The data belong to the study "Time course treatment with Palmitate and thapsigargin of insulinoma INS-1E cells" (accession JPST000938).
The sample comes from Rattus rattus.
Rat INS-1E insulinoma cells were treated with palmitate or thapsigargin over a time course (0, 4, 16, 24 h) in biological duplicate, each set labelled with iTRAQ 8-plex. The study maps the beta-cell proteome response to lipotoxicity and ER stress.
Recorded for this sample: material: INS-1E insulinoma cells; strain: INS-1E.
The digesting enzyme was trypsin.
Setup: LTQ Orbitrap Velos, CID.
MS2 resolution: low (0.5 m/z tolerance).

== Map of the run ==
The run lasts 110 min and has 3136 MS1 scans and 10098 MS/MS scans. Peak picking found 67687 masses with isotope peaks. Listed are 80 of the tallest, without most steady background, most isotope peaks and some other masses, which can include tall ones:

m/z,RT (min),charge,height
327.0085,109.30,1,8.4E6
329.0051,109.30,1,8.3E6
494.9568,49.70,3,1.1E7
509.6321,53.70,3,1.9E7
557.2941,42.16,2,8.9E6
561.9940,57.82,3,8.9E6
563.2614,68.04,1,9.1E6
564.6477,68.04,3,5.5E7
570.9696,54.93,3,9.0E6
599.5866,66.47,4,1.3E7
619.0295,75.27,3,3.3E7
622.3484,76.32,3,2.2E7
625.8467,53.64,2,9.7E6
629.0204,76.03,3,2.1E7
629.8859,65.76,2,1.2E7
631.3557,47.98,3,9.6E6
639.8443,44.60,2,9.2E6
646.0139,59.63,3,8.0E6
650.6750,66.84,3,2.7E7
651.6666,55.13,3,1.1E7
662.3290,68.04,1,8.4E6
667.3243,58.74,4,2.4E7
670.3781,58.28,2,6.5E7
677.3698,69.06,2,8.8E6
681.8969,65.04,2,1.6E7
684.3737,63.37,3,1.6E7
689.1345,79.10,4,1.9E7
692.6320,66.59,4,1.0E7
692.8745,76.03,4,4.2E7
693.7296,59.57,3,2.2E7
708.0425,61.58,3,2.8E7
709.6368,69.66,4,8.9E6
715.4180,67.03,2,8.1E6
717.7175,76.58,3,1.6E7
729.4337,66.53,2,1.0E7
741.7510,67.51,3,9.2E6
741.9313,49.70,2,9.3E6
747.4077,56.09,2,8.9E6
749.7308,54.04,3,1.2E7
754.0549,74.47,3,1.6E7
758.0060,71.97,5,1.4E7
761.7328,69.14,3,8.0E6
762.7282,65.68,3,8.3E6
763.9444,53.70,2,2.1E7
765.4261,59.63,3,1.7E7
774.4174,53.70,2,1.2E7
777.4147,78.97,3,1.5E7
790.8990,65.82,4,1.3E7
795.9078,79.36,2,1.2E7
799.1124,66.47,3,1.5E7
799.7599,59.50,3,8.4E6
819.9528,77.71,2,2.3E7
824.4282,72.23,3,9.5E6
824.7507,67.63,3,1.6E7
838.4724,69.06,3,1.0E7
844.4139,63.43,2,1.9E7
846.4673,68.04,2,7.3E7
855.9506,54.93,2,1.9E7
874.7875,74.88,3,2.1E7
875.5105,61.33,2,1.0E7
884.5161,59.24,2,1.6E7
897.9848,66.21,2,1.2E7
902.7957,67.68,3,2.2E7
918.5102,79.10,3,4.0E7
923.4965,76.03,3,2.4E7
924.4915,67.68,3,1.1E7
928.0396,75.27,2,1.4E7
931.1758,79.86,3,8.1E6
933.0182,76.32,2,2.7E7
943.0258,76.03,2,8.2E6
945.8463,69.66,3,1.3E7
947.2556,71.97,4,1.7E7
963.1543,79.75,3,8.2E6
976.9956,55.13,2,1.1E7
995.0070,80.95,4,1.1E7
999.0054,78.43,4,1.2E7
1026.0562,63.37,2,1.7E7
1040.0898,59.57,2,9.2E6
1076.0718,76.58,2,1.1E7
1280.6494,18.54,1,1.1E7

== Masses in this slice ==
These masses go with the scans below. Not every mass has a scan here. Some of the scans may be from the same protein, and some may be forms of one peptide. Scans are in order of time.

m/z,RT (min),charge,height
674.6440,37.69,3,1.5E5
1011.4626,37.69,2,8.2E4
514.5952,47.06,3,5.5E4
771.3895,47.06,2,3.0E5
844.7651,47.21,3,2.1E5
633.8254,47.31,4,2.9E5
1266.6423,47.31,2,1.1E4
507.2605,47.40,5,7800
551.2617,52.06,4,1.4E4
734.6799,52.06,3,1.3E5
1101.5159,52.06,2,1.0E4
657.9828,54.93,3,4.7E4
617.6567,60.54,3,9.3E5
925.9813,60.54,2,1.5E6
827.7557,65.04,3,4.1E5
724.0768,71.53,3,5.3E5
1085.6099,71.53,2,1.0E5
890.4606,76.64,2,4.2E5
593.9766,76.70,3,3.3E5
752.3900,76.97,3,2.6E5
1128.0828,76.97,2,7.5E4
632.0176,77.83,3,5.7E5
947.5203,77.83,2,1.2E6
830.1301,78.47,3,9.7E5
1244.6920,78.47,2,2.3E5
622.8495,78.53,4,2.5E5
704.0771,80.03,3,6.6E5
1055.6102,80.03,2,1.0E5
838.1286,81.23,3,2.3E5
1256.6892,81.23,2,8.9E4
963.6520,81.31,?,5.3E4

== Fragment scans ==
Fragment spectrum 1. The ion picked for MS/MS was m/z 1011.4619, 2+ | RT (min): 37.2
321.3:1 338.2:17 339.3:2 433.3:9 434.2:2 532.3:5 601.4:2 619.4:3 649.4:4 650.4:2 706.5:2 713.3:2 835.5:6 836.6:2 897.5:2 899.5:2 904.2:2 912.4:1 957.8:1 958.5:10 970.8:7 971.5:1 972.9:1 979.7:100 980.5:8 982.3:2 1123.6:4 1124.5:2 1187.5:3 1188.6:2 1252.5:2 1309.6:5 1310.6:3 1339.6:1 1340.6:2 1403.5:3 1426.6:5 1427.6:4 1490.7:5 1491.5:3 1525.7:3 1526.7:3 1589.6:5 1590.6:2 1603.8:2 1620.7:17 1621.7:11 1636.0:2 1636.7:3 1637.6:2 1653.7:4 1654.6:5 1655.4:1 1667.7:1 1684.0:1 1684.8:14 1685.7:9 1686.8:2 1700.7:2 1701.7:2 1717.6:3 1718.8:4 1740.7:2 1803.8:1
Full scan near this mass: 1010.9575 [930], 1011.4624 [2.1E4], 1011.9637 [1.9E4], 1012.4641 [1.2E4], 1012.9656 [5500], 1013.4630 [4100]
Fragment ions:
ion	m/z
y2 +YR	338.2
y5 +M(ox)LD	713.3
y7 +GE	899.5
y9 +C(cam)Q	1187.5
y11 +SE	1403.5
y12 +S	1490.7
y13 +V	1589.6
b1 +(itraq8)-Q	433.3
b2 +V	532.3
b3 +S	619.4
b5 +SE	835.5
b7 +C(cam)Q	1123.6
b9 +GE	1309.6
b12 +M(ox)LD	1684.8
b3-18	601.4
b12-17	1667.7
b1 13C	434.2
b5 13C	836.6
b7 13C	1124.5
y9 13C	1188.6
b9 13C	1310.6
y12 13C	1491.5
y13 13C	1590.6
b12 13C	1685.7
Possible sequences:
  (itraq8)-QVSSEC(cam)QGEM(ox)LDYR, probability 99%

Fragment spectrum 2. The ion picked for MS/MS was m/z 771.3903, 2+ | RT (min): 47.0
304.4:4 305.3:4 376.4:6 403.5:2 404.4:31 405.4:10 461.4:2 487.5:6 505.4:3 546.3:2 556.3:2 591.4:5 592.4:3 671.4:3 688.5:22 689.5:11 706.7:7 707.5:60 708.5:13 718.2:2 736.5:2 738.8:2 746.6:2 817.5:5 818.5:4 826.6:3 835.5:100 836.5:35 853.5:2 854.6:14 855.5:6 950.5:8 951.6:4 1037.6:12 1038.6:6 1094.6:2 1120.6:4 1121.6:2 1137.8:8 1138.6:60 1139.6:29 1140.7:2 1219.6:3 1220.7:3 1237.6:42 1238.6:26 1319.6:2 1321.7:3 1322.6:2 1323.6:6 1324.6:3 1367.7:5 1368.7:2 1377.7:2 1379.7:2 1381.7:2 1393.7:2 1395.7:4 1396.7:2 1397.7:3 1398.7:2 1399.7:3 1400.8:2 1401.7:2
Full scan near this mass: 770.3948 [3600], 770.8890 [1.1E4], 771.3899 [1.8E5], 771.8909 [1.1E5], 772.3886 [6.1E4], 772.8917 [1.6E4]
Fragment ions:
ion	m/z
y2 +ER	304.4
y3 +T	405.4
y5 +GE	591.4
y6 +P	688.5
y7 +F	835.5
y8 +D	950.5
y9 +S	1037.6
y10 +T	1138.6
b1 +(itraq8)-V	404.4
b2 +T	505.4
b3 +S	592.4
b4 +D	707.5
b5 +F	854.6
b8 +PGE	1137.8
b10 +TE	1367.7
y6-17	671.4
y7-18	817.5
y10-18	1120.6
b2-18	487.5
a1	376.4
a5	826.6
b4 13C	708.5
y7 13C	836.5
b5 13C	855.5
y9 13C	1038.6
y10 13C	1139.6
b10 13C	1368.7
Possible sequences:
  (itraq8)-VTSDFPGETER, probability 99%

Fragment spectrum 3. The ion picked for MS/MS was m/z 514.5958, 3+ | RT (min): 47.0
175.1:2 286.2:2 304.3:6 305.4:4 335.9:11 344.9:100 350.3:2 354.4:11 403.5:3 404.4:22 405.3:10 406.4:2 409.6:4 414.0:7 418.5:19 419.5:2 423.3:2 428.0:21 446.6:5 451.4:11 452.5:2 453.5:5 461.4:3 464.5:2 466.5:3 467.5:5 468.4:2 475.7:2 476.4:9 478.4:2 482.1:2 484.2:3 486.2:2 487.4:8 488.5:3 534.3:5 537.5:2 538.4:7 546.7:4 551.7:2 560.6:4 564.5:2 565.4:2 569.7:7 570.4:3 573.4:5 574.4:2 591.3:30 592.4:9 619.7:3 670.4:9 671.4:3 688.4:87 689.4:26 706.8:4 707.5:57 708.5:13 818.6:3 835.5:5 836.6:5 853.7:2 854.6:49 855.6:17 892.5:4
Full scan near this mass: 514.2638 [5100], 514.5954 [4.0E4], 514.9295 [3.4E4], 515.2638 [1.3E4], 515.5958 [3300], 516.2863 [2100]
Same neutral mass as scan 2, at another charge and at about the same time. Recurring here: scan 2's b1, b4, b5, y2, y3, y5, y6 and y7.
Fragment ions:
ion	m/z
y2 +ER	304.3
y3 +T	405.3
y4 +E	534.3
y5 +G	591.3
y6 +P	688.4
y6^2	344.9
y7 +F	835.5
y7^2	418.5
b1 +(itraq8)-V	404.4
b4 +TSD	707.5
b4^2	354.4
b5 +F	854.6
b5^2	428.0
y5-18	573.4
y6-18	670.4
y6-18^2	335.9
b2-18	487.4
y3 13C	406.4
b2-18 13C	488.5
y6 13C	689.4
b4 13C	708.5
b5 13C	855.6
Possible sequences:
  (itraq8)-VTSDFPGETER, probability 99%

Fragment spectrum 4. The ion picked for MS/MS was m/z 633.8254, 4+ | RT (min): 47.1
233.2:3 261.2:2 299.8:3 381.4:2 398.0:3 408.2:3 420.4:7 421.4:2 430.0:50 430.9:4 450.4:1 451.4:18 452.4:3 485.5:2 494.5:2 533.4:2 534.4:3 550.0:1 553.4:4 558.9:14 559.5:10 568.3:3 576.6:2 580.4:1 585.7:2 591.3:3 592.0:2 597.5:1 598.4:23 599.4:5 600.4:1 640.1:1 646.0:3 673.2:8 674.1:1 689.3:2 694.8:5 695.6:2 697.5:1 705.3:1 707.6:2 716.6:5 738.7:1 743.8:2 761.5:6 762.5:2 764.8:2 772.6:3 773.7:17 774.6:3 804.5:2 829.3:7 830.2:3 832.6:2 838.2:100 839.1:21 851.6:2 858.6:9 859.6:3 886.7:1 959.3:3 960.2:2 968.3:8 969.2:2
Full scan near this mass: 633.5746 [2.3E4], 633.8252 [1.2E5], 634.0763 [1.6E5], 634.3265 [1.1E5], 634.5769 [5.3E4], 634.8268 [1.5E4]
Fragment ions:
ion	m/z
y1 +K(itraq8)	451.4
y2 +M(ox)	598.4
y2^2	299.8
y3 +Y	761.5
y3^2	381.4
y4 +P	858.6
y4^2	430.0
b1 +(itraq8)-D	420.4
b7^2	558.9
b9^2 +ID	673.2
b10^2 +S	716.6
b11^2 +N	773.7
b12^2 +E	838.2
b14^2 +PY	968.3
b1 13C	421.4
y1 13C	452.4
y2 13C	599.4
y3 13C	762.5
y4 13C	859.6
Possible sequences:
  (itraq8)-DLRDPSQIDSNEPYM(ox)K(itraq8), probability 99%

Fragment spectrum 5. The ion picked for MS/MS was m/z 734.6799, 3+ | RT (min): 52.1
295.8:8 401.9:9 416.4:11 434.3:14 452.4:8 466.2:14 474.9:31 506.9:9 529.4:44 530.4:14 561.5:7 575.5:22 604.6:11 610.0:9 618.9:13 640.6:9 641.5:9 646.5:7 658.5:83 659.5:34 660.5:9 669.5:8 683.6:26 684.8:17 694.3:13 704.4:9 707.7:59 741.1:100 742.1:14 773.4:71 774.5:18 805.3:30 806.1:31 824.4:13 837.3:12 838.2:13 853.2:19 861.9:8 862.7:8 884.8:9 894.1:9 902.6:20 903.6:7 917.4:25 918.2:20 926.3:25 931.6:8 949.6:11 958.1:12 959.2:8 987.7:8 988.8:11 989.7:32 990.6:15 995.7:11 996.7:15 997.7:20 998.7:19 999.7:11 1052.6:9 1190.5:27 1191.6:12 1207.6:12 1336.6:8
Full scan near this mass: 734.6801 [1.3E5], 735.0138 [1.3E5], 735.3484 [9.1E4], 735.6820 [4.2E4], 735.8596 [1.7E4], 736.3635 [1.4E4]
Fragment ions:
ion	m/z
y3 +QLR	416.4
y4 +L	529.4
y5 +E	658.5
y6 +D	773.4
y7 +E	902.6
y8 +S	989.7
y9 +W(diox)	1207.6
y9^2	604.6
y10 +E	1336.6
b1 +(itraq8)-E	434.3
b2^2 +R	295.8
b5 +M(ox)EE	995.7
b10^2	837.3
b11^2 +L	894.1
b12^2 +Q	958.1
y4 13C	530.4
y5 13C	659.5
y6 13C	774.5
y7 13C	903.6
y8 13C	990.6
Possible sequences:
  (itraq8)-ERM(ox)EEW(diox)SEDELQLR, probability 90%

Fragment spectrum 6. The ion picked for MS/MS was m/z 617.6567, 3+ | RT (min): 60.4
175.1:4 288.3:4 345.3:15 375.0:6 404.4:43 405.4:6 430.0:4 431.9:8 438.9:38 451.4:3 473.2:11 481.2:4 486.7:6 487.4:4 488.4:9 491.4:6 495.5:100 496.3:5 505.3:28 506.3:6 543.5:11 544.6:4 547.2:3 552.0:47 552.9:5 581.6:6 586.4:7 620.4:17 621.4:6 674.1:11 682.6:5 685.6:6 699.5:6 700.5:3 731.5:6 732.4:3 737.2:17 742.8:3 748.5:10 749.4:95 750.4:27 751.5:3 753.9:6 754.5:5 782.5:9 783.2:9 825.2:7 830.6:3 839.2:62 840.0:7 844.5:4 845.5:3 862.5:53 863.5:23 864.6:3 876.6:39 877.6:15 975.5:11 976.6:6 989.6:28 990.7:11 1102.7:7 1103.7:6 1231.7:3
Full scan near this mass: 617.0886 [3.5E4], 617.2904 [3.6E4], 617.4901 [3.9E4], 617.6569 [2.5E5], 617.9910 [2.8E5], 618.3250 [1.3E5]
Fragment ions:
ion	m/z
y1 +R	175.1
y2 +I	288.3
y3 +G	345.3
y4 +C(cam)	505.3
y5 +D	620.4
y6 +E	749.4
y7 +L	862.5
y7^2	431.9
y8 +L	975.5
y8^2	488.4
b1 +(itraq8)-V	404.4
b2 +S	491.4
b4 +EQ	748.5
b5 +Q	876.6
b5^2	438.9
b6 +L	989.6
b6^2	495.5
b7 +L	1102.7
b7^2	552.0
b9^2 +ED	674.1
b10^2 +C(cam)	753.9
b11^2 +G	782.5
b12^2 +I	839.2
y7-18	844.5
b4-17	731.5
b1 13C	405.4
y4 13C	506.3
y5 13C	621.4
b4-17 13C	732.4
y6 13C	750.4
y7 13C	863.5
b5 13C	877.6
y8 13C	976.6
b6 13C	990.7
Possible sequences:
  (itraq8)-VSEQQLLEDC(cam)GIR, probability 99%

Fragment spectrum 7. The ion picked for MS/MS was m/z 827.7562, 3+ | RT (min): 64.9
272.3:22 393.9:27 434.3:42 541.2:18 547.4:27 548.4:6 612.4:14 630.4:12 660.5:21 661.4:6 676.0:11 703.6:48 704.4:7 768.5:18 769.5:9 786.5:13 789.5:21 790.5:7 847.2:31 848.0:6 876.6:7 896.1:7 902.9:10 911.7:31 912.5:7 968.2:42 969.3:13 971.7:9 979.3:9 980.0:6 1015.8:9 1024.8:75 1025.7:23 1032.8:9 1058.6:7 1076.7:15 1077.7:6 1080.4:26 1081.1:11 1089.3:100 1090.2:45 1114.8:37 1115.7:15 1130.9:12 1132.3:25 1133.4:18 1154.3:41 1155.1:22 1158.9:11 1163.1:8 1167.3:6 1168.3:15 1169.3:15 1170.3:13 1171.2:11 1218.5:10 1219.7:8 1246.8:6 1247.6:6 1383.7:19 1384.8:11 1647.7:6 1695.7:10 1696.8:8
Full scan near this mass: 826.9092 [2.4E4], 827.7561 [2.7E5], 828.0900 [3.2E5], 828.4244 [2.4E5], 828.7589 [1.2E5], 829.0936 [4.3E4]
Fragment ions:
ion	m/z
y5	630.4
y6 +R	786.5
y6^2	393.9
y12^2	703.6
y15^2 +SAE	847.2
y16^2 +E	911.7
y17^2 +I	968.2
y18^2 +L	1024.8
b1 +(itraq8)-E	434.3
b2 +L	547.4
b3 +I	660.5
b4 +E	789.5
b5 +S	876.6
b7 +AE	1076.7
b9 +GI	1246.8
b13	1695.7
b16^2 +RLV	1032.8
b18^2 +QD	1154.3
y5-18	612.4
b2 13C	548.4
b3 13C	661.4
b4 13C	790.5
b7 13C	1077.7
b13 13C	1696.8
Possible sequences:
  (itraq8)-ELIESAEGIC(cam)SSDRLVQDR, probability 99%

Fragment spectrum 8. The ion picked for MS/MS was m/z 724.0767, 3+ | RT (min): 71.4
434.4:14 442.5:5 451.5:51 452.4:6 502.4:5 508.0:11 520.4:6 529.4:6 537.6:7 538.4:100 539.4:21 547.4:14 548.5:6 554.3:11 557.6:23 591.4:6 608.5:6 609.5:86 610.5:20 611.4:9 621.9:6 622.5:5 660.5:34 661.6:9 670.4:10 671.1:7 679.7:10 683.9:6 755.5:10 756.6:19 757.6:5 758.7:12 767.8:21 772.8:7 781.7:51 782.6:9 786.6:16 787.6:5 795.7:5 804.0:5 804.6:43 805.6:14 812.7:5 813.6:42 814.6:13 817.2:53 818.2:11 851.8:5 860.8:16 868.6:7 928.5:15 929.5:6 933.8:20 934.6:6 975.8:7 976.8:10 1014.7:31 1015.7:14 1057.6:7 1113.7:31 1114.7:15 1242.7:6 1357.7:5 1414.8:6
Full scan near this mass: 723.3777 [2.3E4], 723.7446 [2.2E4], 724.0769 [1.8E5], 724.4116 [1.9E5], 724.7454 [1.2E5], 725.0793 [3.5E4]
Fragment ions:
ion	m/z
y1 +K(itraq8)	451.5
y2 +S	538.4
y3 +A	609.5
y4 +F	756.6
y5 +G	813.6
y6 +N(deam)	928.5
y7 +E	1057.6
y10^2 +PLV	683.9
y13^2 +LGS	812.7
b1 +(itraq8)-E	434.4
b2 +L	547.4
b3 +L	660.5
b5 +GS	804.6
b7 +PL	1014.7
b7^2	508.0
b8 +V	1113.7
b8^2	557.6
b9 +E	1242.7
b9^2	621.9
b10 +N(deam)	1357.7
b10^2	679.7
b11 +G	1414.8
b12^2 +F	781.7
b13^2 +A	817.2
b14^2 +S	860.8
y3-18	591.4
y5-18	795.7
b5-18	786.6
b10-18^2	670.4
y1 13C	452.4
y2 13C	539.4
y3 13C	610.5
b3 13C	661.6
y4 13C	757.6
b5-18 13C	787.6
b5 13C	805.6
y5 13C	814.6
y6 13C	929.5
b7 13C	1015.7
b8 13C	1114.7
Possible sequences:
  (itraq8)-ELLGSPLVEN(deam)GFASK(itraq8), probability 99%

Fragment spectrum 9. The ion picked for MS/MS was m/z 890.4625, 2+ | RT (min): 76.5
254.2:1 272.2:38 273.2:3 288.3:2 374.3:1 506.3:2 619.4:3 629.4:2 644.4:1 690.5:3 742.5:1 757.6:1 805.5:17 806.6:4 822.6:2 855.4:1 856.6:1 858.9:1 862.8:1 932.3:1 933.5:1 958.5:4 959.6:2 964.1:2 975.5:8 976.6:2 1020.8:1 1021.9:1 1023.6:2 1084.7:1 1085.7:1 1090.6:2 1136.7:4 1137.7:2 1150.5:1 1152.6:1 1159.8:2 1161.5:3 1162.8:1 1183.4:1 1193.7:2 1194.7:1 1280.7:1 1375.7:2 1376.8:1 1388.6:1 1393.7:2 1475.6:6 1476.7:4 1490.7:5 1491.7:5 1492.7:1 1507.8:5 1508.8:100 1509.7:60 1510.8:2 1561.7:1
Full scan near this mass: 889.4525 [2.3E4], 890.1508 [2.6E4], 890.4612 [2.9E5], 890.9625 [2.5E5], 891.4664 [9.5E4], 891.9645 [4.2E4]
Fragment ions:
ion	m/z
y2 +PR	272.2
y8	975.5
y10 +AD	1161.5
b2 +(itraq8)-SN	506.3
b3 +L	619.4
b4 +A	690.5
b5 +D	805.5
b6 +W(diox)	1023.6
b7 +L	1136.7
b8 +G	1193.7
b10 +SL	1393.7
b11 +D	1508.8
y8-17	958.5
b10-18	1375.7
b11-18	1490.7
b11-17	1491.7
b5 13C	806.6
y8-17 13C	959.6
y8 13C	976.6
b7 13C	1137.7
b8 13C	1194.7
b11-17 13C	1492.7
b11 13C	1509.7
Possible sequences:
  (itraq8)-SNLADW(diox)LGSLDPR, probability 90%

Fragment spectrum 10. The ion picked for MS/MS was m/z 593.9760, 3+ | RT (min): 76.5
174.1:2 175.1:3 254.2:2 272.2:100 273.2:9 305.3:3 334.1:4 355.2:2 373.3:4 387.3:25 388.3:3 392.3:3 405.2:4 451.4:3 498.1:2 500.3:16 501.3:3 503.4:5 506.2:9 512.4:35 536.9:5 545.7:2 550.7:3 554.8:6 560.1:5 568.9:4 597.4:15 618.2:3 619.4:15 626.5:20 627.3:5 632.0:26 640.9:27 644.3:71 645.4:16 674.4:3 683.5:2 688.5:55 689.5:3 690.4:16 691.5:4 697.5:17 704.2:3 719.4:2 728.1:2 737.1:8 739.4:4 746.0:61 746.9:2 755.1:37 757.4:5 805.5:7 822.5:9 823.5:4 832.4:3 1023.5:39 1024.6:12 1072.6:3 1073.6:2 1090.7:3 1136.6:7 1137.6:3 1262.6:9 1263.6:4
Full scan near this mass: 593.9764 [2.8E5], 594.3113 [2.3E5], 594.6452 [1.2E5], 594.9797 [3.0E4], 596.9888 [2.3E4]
The same neutral mass as scan 9, in a different charge state and at about the same time. The peaks in common include that scan's b2, b3, b4, b5, b6, b7 and y2.
Fragment ions:
ion	m/z
y1 +R	175.1
y2 +P	272.2
y3 +D	387.3
y4 +L	500.3
y6 +GS	644.3
y7 +L	757.4
y9 +DW(diox)	1090.7
y9^2	545.7
b1 +(itraq8)-S	392.3
b2 +N	506.2
b3 +L	619.4
b4 +A	690.4
b5 +D	805.5
b6 +W(diox)	1023.5
b6^2	512.4
b7 +L	1136.6
b7^2	568.9
b8^2 +G	597.4
b9^2 +S	640.9
b10^2 +L	697.5
b11^2 +D	755.1
y2-18	254.2
y7-18	739.4
y9-18	1072.6
b6-18^2	503.4
b9-18	1262.6
b9-18^2	632.0
b10-18^2	688.5
b11-18^2	746.0
y3 13C	388.3
y4 13C	501.3
y6 13C	645.4
b4 13C	691.5
b6 13C	1024.6
b7 13C	1137.6
Possible sequences:
  (itraq8)-SNLADW(diox)LGSLDPR, probability 90%

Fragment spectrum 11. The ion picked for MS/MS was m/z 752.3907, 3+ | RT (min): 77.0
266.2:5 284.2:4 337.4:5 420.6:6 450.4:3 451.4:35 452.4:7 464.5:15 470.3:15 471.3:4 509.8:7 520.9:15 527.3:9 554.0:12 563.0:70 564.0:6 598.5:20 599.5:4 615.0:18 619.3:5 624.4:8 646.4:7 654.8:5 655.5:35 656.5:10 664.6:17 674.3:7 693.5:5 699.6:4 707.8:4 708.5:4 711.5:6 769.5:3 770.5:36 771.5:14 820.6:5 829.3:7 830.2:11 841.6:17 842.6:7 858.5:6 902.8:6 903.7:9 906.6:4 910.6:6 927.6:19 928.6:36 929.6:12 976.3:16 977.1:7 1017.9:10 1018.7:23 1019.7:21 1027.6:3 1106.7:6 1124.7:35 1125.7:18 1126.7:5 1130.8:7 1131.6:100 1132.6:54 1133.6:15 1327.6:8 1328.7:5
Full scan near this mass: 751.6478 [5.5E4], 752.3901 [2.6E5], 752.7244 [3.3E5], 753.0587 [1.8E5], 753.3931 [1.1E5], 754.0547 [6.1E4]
Fragment ions:
ion	m/z
y1 +K(itraq8)	451.4
y2 +F	598.5
y3 +G	655.5
y4 +D	770.5
y5 +A	841.6
y6 +S	928.6
y7 +V	1027.6
y8 +P	1124.7
y8^2	563.0
b3 +(itraq8)-DGF	624.4
b4 +S	711.5
b5 +F	858.5
b7 +C(cam)I	1131.6
b8^2 +P	615.0
b9 +V	1327.6
b9^2	664.6
y6-18	910.6
y8-18	1106.7
y8-18^2	554.0
b4-18	693.5
b13-18^2	820.6
y1 13C	452.4
y2 13C	599.5
y3 13C	656.5
y4 13C	771.5
y5 13C	842.6
y6 13C	929.6
y8 13C	1125.7
b7 13C	1132.6
b9 13C	1328.7
Possible sequences:
  (itraq8)-DGFSFC(cam)IPVSADGFK(itraq8), probability 99%

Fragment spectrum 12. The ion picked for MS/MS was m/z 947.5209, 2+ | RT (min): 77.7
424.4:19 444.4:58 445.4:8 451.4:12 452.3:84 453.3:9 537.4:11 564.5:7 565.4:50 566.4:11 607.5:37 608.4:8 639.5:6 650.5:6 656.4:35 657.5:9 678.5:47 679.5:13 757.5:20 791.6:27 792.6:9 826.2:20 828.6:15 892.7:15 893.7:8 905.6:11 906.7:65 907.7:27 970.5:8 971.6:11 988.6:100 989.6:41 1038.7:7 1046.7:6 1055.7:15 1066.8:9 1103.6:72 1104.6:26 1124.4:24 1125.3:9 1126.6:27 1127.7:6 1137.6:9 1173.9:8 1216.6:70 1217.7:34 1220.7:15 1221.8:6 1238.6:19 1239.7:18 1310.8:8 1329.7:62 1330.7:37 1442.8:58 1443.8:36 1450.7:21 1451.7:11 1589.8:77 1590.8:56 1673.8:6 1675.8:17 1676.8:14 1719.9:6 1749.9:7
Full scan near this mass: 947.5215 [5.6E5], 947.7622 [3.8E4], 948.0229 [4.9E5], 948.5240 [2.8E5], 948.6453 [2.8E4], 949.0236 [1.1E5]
Fragment ions:
ion	m/z
y4	444.4
y6 +PD	656.4
y7 +T	757.5
y8 +A	828.6
y9 +C(cam)	988.6
y10 +D	1103.6
y11 +L	1216.6
y12 +L	1329.7
y13 +I	1442.8
b1 +(itraq8)-F	452.3
b2 +I	565.4
b3 +L	678.5
b4 +L	791.6
b5 +D	906.7
b6 +C(cam)	1066.8
b7 +A	1137.6
b8 +T	1238.6
b10 +PD	1450.7
b13 +AVV	1719.9
y6-17	639.5
y9-18	970.5
y9-17	971.6
b8-18	1220.7
a1	424.4
a2	537.4
a3	650.5
a6	1038.7
y4 13C	445.4
b1 13C	453.3
b2 13C	566.4
y6 13C	657.5
b3 13C	679.5
b4 13C	792.6
b5 13C	907.7
y9 13C	989.6
y10 13C	1104.6
y11 13C	1217.7
b8 13C	1239.7
y12 13C	1330.7
y13 13C	1443.8
b10 13C	1451.7
Possible sequences:
  (itraq8)-FILLDC(cam)ATPDAVVR, probability 99%

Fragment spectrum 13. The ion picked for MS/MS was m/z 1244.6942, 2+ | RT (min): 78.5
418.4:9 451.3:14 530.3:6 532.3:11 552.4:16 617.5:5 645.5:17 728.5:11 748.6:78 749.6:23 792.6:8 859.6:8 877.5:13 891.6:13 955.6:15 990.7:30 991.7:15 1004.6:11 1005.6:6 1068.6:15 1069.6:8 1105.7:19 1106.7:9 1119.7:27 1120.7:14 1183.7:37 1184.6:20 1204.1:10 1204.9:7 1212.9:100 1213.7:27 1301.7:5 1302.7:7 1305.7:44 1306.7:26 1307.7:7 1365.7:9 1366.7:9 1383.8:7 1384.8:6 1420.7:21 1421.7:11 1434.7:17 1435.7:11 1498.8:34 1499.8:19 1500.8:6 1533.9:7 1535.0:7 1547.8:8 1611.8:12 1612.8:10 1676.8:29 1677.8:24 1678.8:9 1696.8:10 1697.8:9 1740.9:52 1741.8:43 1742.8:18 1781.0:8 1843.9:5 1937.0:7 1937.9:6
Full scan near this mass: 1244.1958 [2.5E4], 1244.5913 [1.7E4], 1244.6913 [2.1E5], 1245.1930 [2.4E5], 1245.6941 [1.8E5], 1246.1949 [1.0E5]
Fragment ions:
ion	m/z
y1 +K(itraq8)	451.3
y2 +T	552.4
y4 +PV	748.6
y5 +E	877.5
y6 +L	990.7
y7 +D	1105.7
y9 +SI	1305.7
y10 +D	1420.7
y11 +I	1533.9
y13 +M(ox)Y	1843.9
b1 +(itraq8)-L	418.4
b2 +N	532.3
b3 +L	645.5
b4 +M(ox)	792.6
b5 +Y	955.6
b6 +I	1068.6
b7 +D	1183.7
b9 +SI	1383.8
b10 +D	1498.8
b11 +L	1611.8
b12 +E	1740.9
b14 +PV	1937.0
y5-18	859.6
b9-18	1365.7
a3	617.5
y4 13C	749.6
y6 13C	991.7
b6 13C	1069.6
y7 13C	1106.7
b7 13C	1184.6
y9 13C	1306.7
b9-18 13C	1366.7
b9 13C	1384.8
y10 13C	1421.7
b10 13C	1499.8
y11 13C	1535.0
b11 13C	1612.8
b12 13C	1741.8
b14 13C	1937.9
Possible sequences:
  (itraq8)-LNLM(ox)YIDSIDLEPVTK(itraq8), probability 99%

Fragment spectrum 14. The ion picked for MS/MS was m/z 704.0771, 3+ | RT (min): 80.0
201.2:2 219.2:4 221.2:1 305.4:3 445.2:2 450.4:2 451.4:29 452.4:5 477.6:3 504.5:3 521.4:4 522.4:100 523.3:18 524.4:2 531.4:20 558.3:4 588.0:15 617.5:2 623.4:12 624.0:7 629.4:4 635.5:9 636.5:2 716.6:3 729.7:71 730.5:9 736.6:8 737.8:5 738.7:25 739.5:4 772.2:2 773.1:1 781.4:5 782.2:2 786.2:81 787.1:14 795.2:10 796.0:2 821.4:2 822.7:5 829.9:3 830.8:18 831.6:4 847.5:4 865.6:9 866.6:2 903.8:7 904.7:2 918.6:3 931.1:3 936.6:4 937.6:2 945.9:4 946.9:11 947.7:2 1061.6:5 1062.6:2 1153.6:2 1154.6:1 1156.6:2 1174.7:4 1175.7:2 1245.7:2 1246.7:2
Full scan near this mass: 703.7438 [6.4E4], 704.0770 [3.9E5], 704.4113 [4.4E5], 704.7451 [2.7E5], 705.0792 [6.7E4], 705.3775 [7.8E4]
Fragment ions:
ion	m/z
y1 +K(itraq8)	451.4
y2 +A	522.4
y3 +L	635.5
y4 +T	736.6
y5 +E	865.6
y6 +A	936.6
b2 +(ac)-AS	201.2
b4 +ED	445.2
b5 +I	558.3
b6 +A	629.4
b7 +K(itraq8)	1061.6
b7^2	531.4
b8 +L	1174.7
b8^2	588.0
b9 +A	1245.7
b9^2	623.4
b11^2 +ET	738.7
b12^2 +L	795.2
b13^2 +A	830.8
y2-18	504.5
y3-18	617.5
y5-18	847.5
y6-18	918.6
y12-18^2	946.9
b11-18^2	729.7
b12-18^2	786.2
y1 13C	452.4
y2 13C	523.3
y3 13C	636.5
y5 13C	866.6
y6 13C	937.6
b7 13C	1062.6
b8 13C	1175.7
Possible sequences:
  (ac)-ASEDIAK(itraq8)LAETLAK(itraq8), probability 99%

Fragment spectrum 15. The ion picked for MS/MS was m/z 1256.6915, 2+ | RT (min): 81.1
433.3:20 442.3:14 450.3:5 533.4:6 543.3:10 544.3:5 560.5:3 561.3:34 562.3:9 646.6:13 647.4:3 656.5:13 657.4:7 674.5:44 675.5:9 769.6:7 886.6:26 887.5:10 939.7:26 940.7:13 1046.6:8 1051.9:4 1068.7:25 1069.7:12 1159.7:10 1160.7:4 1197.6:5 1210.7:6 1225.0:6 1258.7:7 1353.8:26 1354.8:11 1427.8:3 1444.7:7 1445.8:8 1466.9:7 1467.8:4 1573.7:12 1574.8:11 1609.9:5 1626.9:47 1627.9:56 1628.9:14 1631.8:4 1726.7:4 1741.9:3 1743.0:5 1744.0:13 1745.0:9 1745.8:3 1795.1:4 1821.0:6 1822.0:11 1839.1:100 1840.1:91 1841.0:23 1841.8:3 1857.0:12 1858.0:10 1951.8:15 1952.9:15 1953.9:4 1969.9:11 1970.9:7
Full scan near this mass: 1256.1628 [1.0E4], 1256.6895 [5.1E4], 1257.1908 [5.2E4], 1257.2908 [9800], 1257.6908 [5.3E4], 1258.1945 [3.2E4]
Fragment ions:
ion	m/z
y4	442.3
y7 +ILT	769.6
y9 +GL	939.7
y10 +E	1068.7
y11 +E	1197.6
y13 +VG	1353.8
y14 +I	1466.9
y15 +C(cam)	1626.9
y16 +D	1741.9
y17 +P	1839.1
b1 +(itraq8)-Q	433.3
b2 +Q	561.3
b3 +L	674.5
b5 +PD	886.6
b6 +C(cam)	1046.6
b7 +I	1159.7
b8 +V	1258.7
b10 +GE	1444.7
b11 +E	1573.7
b13 +GL	1744.0
b14 +I	1857.0
y15-17	1609.9
y17-18	1821.0
y17-17	1822.0
b10-17	1427.8
a2	533.4
a3	646.6
y5 or b2-18	543.3
y6 or b3-18	656.5
b2 13C	562.3
b3 13C	675.5
b5 13C	887.5
y9 13C	940.7
y10 13C	1069.7
b7 13C	1160.7
y13 13C	1354.8
b10 13C	1445.8
y14 13C	1467.8
b11 13C	1574.8
y15 13C	1627.9
b13 13C	1745.0
y17 13C	1840.1
b14 13C	1858.0
Possible sequences:
  (itraq8)-QQLPDC(cam)IVGEEGLILTPLGR, probability 99%

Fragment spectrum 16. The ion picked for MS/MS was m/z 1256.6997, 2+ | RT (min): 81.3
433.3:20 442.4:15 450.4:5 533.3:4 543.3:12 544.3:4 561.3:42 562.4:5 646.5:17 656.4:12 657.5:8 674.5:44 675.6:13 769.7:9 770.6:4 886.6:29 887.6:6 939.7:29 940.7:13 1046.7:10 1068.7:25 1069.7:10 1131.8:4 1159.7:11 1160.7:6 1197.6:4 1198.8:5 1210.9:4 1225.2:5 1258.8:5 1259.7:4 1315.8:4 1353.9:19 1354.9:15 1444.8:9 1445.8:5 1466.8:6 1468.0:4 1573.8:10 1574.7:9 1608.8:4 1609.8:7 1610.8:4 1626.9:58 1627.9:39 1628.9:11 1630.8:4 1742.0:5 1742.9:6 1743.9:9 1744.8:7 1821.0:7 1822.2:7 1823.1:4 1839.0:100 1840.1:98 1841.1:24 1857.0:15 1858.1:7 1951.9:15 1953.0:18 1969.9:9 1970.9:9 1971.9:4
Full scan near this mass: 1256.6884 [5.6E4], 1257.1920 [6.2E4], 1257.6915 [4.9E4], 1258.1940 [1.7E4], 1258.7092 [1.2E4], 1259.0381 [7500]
The same precursor as scan 15 and at about the same time. The peaks in common include that scan's y9, y10, y11, y13, y14, y15, y16 and y17.
Fragment ions:
ion	m/z
y4	442.4
y7 +ILT	769.7
y9 +GL	939.7
y10 +E	1068.7
y11 +E	1197.6
y13 +VG	1353.9
y14 +I	1466.8
y15 +C(cam)	1626.9
y16 +D	1742.0
y17 +P	1839.0
b1 +(itraq8)-Q	433.3
b2 +Q	561.3
b3 +L	674.5
b5 +PD	886.6
b6 +C(cam)	1046.7
b7 +I	1159.7
b8 +V	1258.8
b9 +G	1315.8
b10 +E	1444.8
b11 +E	1573.8
b12 +G	1630.8
b13 +L	1743.9
b14 +I	1857.0
y15-18	1608.8
y17-18	1821.0
a2	533.3
a3	646.5
a7	1131.8
y5 or b2-18	543.3
y6 or b3-18	656.4
b2 13C	562.4
b3 13C	675.6
y7 13C	770.6
b5 13C	887.6
y9 13C	940.7
y10 13C	1069.7
b7 13C	1160.7
b8 13C	1259.7
y13 13C	1354.9
b10 13C	1445.8
y14 13C	1468.0
b11 13C	1574.7
y15 13C	1627.9
y16 13C	1742.9
b13 13C	1744.8
y17-18 13C	1822.2
y17 13C	1840.1
b14 13C	1858.1
Possible sequences:
  (itraq8)-QQLPDC(cam)IVGEEGLILTPLGR, probability 90%

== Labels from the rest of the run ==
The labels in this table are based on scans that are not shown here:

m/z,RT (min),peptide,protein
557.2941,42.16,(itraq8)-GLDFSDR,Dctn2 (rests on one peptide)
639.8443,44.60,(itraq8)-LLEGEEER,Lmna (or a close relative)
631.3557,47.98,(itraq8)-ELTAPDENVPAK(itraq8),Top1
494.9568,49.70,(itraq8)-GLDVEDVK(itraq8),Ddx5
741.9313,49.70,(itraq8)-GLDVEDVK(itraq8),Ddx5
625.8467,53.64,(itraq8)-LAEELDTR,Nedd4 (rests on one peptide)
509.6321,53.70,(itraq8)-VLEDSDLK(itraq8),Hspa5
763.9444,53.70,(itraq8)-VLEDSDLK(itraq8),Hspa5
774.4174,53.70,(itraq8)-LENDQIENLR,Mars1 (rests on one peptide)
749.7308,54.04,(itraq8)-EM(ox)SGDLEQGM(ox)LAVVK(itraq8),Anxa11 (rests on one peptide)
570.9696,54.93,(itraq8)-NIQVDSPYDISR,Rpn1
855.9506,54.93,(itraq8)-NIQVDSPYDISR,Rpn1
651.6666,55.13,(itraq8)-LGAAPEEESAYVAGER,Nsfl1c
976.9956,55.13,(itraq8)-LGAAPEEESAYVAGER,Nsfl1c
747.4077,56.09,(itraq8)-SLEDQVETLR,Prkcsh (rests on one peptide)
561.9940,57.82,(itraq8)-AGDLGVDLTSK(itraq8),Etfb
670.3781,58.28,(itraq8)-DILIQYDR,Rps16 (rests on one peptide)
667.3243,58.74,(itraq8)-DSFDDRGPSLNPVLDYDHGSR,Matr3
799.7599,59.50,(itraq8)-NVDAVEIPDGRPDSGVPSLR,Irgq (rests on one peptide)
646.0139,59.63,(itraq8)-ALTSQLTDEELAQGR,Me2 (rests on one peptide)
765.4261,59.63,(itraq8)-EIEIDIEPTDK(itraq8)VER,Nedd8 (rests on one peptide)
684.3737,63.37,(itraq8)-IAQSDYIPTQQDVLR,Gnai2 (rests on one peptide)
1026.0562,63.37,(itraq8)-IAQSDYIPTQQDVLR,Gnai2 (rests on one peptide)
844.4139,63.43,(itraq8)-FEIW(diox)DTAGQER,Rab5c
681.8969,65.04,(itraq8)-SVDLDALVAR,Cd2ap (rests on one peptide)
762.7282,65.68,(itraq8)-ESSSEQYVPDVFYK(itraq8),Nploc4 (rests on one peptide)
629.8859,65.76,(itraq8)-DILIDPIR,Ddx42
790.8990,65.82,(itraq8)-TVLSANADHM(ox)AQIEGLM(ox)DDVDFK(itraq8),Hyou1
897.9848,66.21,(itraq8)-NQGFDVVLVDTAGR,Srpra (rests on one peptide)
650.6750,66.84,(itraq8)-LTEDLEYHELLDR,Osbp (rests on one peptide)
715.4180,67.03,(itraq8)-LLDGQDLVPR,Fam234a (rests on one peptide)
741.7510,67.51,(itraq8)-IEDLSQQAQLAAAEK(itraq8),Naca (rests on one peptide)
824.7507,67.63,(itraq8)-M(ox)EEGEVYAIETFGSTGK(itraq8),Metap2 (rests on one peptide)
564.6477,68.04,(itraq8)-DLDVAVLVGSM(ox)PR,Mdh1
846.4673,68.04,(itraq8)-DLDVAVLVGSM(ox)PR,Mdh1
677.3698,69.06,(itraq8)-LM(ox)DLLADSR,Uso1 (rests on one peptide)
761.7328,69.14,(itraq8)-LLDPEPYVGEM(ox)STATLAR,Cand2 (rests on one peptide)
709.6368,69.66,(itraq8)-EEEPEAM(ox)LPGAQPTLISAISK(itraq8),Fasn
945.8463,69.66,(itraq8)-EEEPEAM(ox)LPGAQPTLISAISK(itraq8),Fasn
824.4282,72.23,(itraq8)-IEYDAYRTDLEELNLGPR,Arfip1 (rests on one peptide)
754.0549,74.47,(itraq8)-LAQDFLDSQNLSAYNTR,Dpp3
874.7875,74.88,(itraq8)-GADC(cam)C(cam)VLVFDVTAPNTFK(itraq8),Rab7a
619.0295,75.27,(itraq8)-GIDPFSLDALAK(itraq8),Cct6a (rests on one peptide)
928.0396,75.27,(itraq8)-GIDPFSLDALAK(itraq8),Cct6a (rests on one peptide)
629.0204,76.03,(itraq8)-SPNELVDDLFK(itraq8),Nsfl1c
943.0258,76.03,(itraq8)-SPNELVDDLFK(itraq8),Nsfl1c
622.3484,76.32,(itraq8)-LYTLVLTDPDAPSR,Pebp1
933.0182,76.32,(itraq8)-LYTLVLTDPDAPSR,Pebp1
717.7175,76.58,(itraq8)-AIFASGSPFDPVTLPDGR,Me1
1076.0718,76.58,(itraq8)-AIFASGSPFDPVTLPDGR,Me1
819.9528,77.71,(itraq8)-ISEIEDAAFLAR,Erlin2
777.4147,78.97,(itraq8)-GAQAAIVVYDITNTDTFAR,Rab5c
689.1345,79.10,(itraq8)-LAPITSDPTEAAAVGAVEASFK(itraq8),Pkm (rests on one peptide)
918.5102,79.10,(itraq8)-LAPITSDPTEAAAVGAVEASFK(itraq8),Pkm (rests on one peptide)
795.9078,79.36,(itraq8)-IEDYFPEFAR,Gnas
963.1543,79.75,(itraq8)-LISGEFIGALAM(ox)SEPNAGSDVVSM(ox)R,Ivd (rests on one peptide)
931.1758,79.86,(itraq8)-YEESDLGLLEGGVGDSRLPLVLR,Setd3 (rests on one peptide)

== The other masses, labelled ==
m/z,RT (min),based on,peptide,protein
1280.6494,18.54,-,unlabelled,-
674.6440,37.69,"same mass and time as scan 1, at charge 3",(itraq8)-QVSSEC(cam)QGEM(ox)LDYR,Glg1
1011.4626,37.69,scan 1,(itraq8)-QVSSEC(cam)QGEM(ox)LDYR,Glg1
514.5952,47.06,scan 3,(itraq8)-VTSDFPGETER,Syne2
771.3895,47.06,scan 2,(itraq8)-VTSDFPGETER,Syne2
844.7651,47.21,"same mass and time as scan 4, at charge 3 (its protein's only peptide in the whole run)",(itraq8)-DLRDPSQIDSNEPYM(ox)K(itraq8),Eif3i (rests on one peptide)
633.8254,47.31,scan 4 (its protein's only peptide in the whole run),(itraq8)-DLRDPSQIDSNEPYM(ox)K(itraq8),Eif3i (rests on one peptide)
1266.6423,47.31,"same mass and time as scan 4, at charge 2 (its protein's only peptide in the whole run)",(itraq8)-DLRDPSQIDSNEPYM(ox)K(itraq8),Eif3i (rests on one peptide)
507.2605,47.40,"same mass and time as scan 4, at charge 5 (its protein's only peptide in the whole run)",(itraq8)-DLRDPSQIDSNEPYM(ox)K(itraq8),Eif3i (rests on one peptide)
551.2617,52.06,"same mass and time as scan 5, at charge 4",(itraq8)-ERM(ox)EEW(diox)SEDELQLR,Syne2
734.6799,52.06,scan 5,(itraq8)-ERM(ox)EEW(diox)SEDELQLR,Syne2
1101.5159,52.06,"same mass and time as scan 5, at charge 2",(itraq8)-ERM(ox)EEW(diox)SEDELQLR,Syne2
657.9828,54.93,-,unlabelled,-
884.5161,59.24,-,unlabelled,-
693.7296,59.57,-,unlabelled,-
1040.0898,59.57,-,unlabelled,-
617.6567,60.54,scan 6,(itraq8)-VSEQQLLEDC(cam)GIR,Sarm1
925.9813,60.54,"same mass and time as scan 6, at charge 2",(itraq8)-VSEQQLLEDC(cam)GIR,Sarm1
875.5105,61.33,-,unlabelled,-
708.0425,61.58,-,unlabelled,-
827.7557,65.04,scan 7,(itraq8)-ELIESAEGIC(cam)SSDRLVQDR,Rnf213
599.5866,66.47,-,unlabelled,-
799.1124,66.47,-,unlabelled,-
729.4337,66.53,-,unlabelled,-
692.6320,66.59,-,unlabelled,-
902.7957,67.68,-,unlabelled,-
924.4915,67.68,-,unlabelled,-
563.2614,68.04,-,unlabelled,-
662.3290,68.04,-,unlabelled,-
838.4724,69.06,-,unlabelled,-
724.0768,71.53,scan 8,(itraq8)-ELLGSPLVEN(deam)GFASK(itraq8),Ranbp2
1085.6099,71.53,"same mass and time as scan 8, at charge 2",(itraq8)-ELLGSPLVEN(deam)GFASK(itraq8),Ranbp2
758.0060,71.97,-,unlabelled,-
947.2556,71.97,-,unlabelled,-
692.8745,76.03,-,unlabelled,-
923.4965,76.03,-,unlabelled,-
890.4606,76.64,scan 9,(itraq8)-SNLADW(diox)LGSLDPR,Sarm1
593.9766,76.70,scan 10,(itraq8)-SNLADW(diox)LGSLDPR,Sarm1
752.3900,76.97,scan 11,(itraq8)-DGFSFC(cam)IPVSADGFK(itraq8),Ranbp2
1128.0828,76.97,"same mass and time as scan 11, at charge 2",(itraq8)-DGFSFC(cam)IPVSADGFK(itraq8),Ranbp2
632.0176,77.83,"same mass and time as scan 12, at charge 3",(itraq8)-FILLDC(cam)ATPDAVVR,Rnf213
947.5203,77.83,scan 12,(itraq8)-FILLDC(cam)ATPDAVVR,Rnf213
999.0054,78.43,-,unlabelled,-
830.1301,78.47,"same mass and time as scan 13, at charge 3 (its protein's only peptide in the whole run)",(itraq8)-LNLM(ox)YIDSIDLEPVTK(itraq8),Ctps2 (rests on one peptide)
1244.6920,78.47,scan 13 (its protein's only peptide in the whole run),(itraq8)-LNLM(ox)YIDSIDLEPVTK(itraq8),Ctps2 (rests on one peptide)
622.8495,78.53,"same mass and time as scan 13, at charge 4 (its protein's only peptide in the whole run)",(itraq8)-LNLM(ox)YIDSIDLEPVTK(itraq8),Ctps2 (rests on one peptide)
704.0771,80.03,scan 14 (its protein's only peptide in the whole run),(ac)-ASEDIAK(itraq8)LAETLAK(itraq8),Rangap1 (rests on one peptide)
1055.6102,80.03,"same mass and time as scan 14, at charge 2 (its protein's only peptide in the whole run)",(ac)-ASEDIAK(itraq8)LAETLAK(itraq8),Rangap1 (rests on one peptide)
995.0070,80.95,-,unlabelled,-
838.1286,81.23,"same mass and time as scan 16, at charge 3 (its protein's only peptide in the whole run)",(itraq8)-QQLPDC(cam)IVGEEGLILTPLGR,Smpd4 (rests on one peptide)
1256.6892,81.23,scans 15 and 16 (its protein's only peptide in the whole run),(itraq8)-QQLPDC(cam)IVGEEGLILTPLGR,Smpd4 (rests on one peptide)
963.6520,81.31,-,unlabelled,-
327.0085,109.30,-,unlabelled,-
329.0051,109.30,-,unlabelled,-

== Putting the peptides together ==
- Scans 2, 3 and 5: 2 peptides of Nesprin-2 (Syne2, A0A8I5ZNW6, Rattus norvegicus). These scans cover residues 356-369 and 1145-1155 of its 6900 residues.
- Scans 6, 9 and 10: 2 peptides of NAD(+) hydrolase SARM1 (Sarm1, D3ZUM2, Rattus norvegicus). These scans cover residues 485-497 and 518-530 of its 724 residues.
- Scans 7 and 12: 2 peptides of Ring finger protein 213 (Rnf213, A0A8I6AKP6, Rattus norvegicus). These scans cover residues 2880-2898 and 3225-3238 of its 5158 residues.
- Scans 8 and 11: 2 peptides of E3 SUMO-protein ligase RanBP2 (Ranbp2, A0A8I5YC36, Rattus norvegicus). These scans cover residues 1379-1393 and 1761-1775 of its 3114 residues.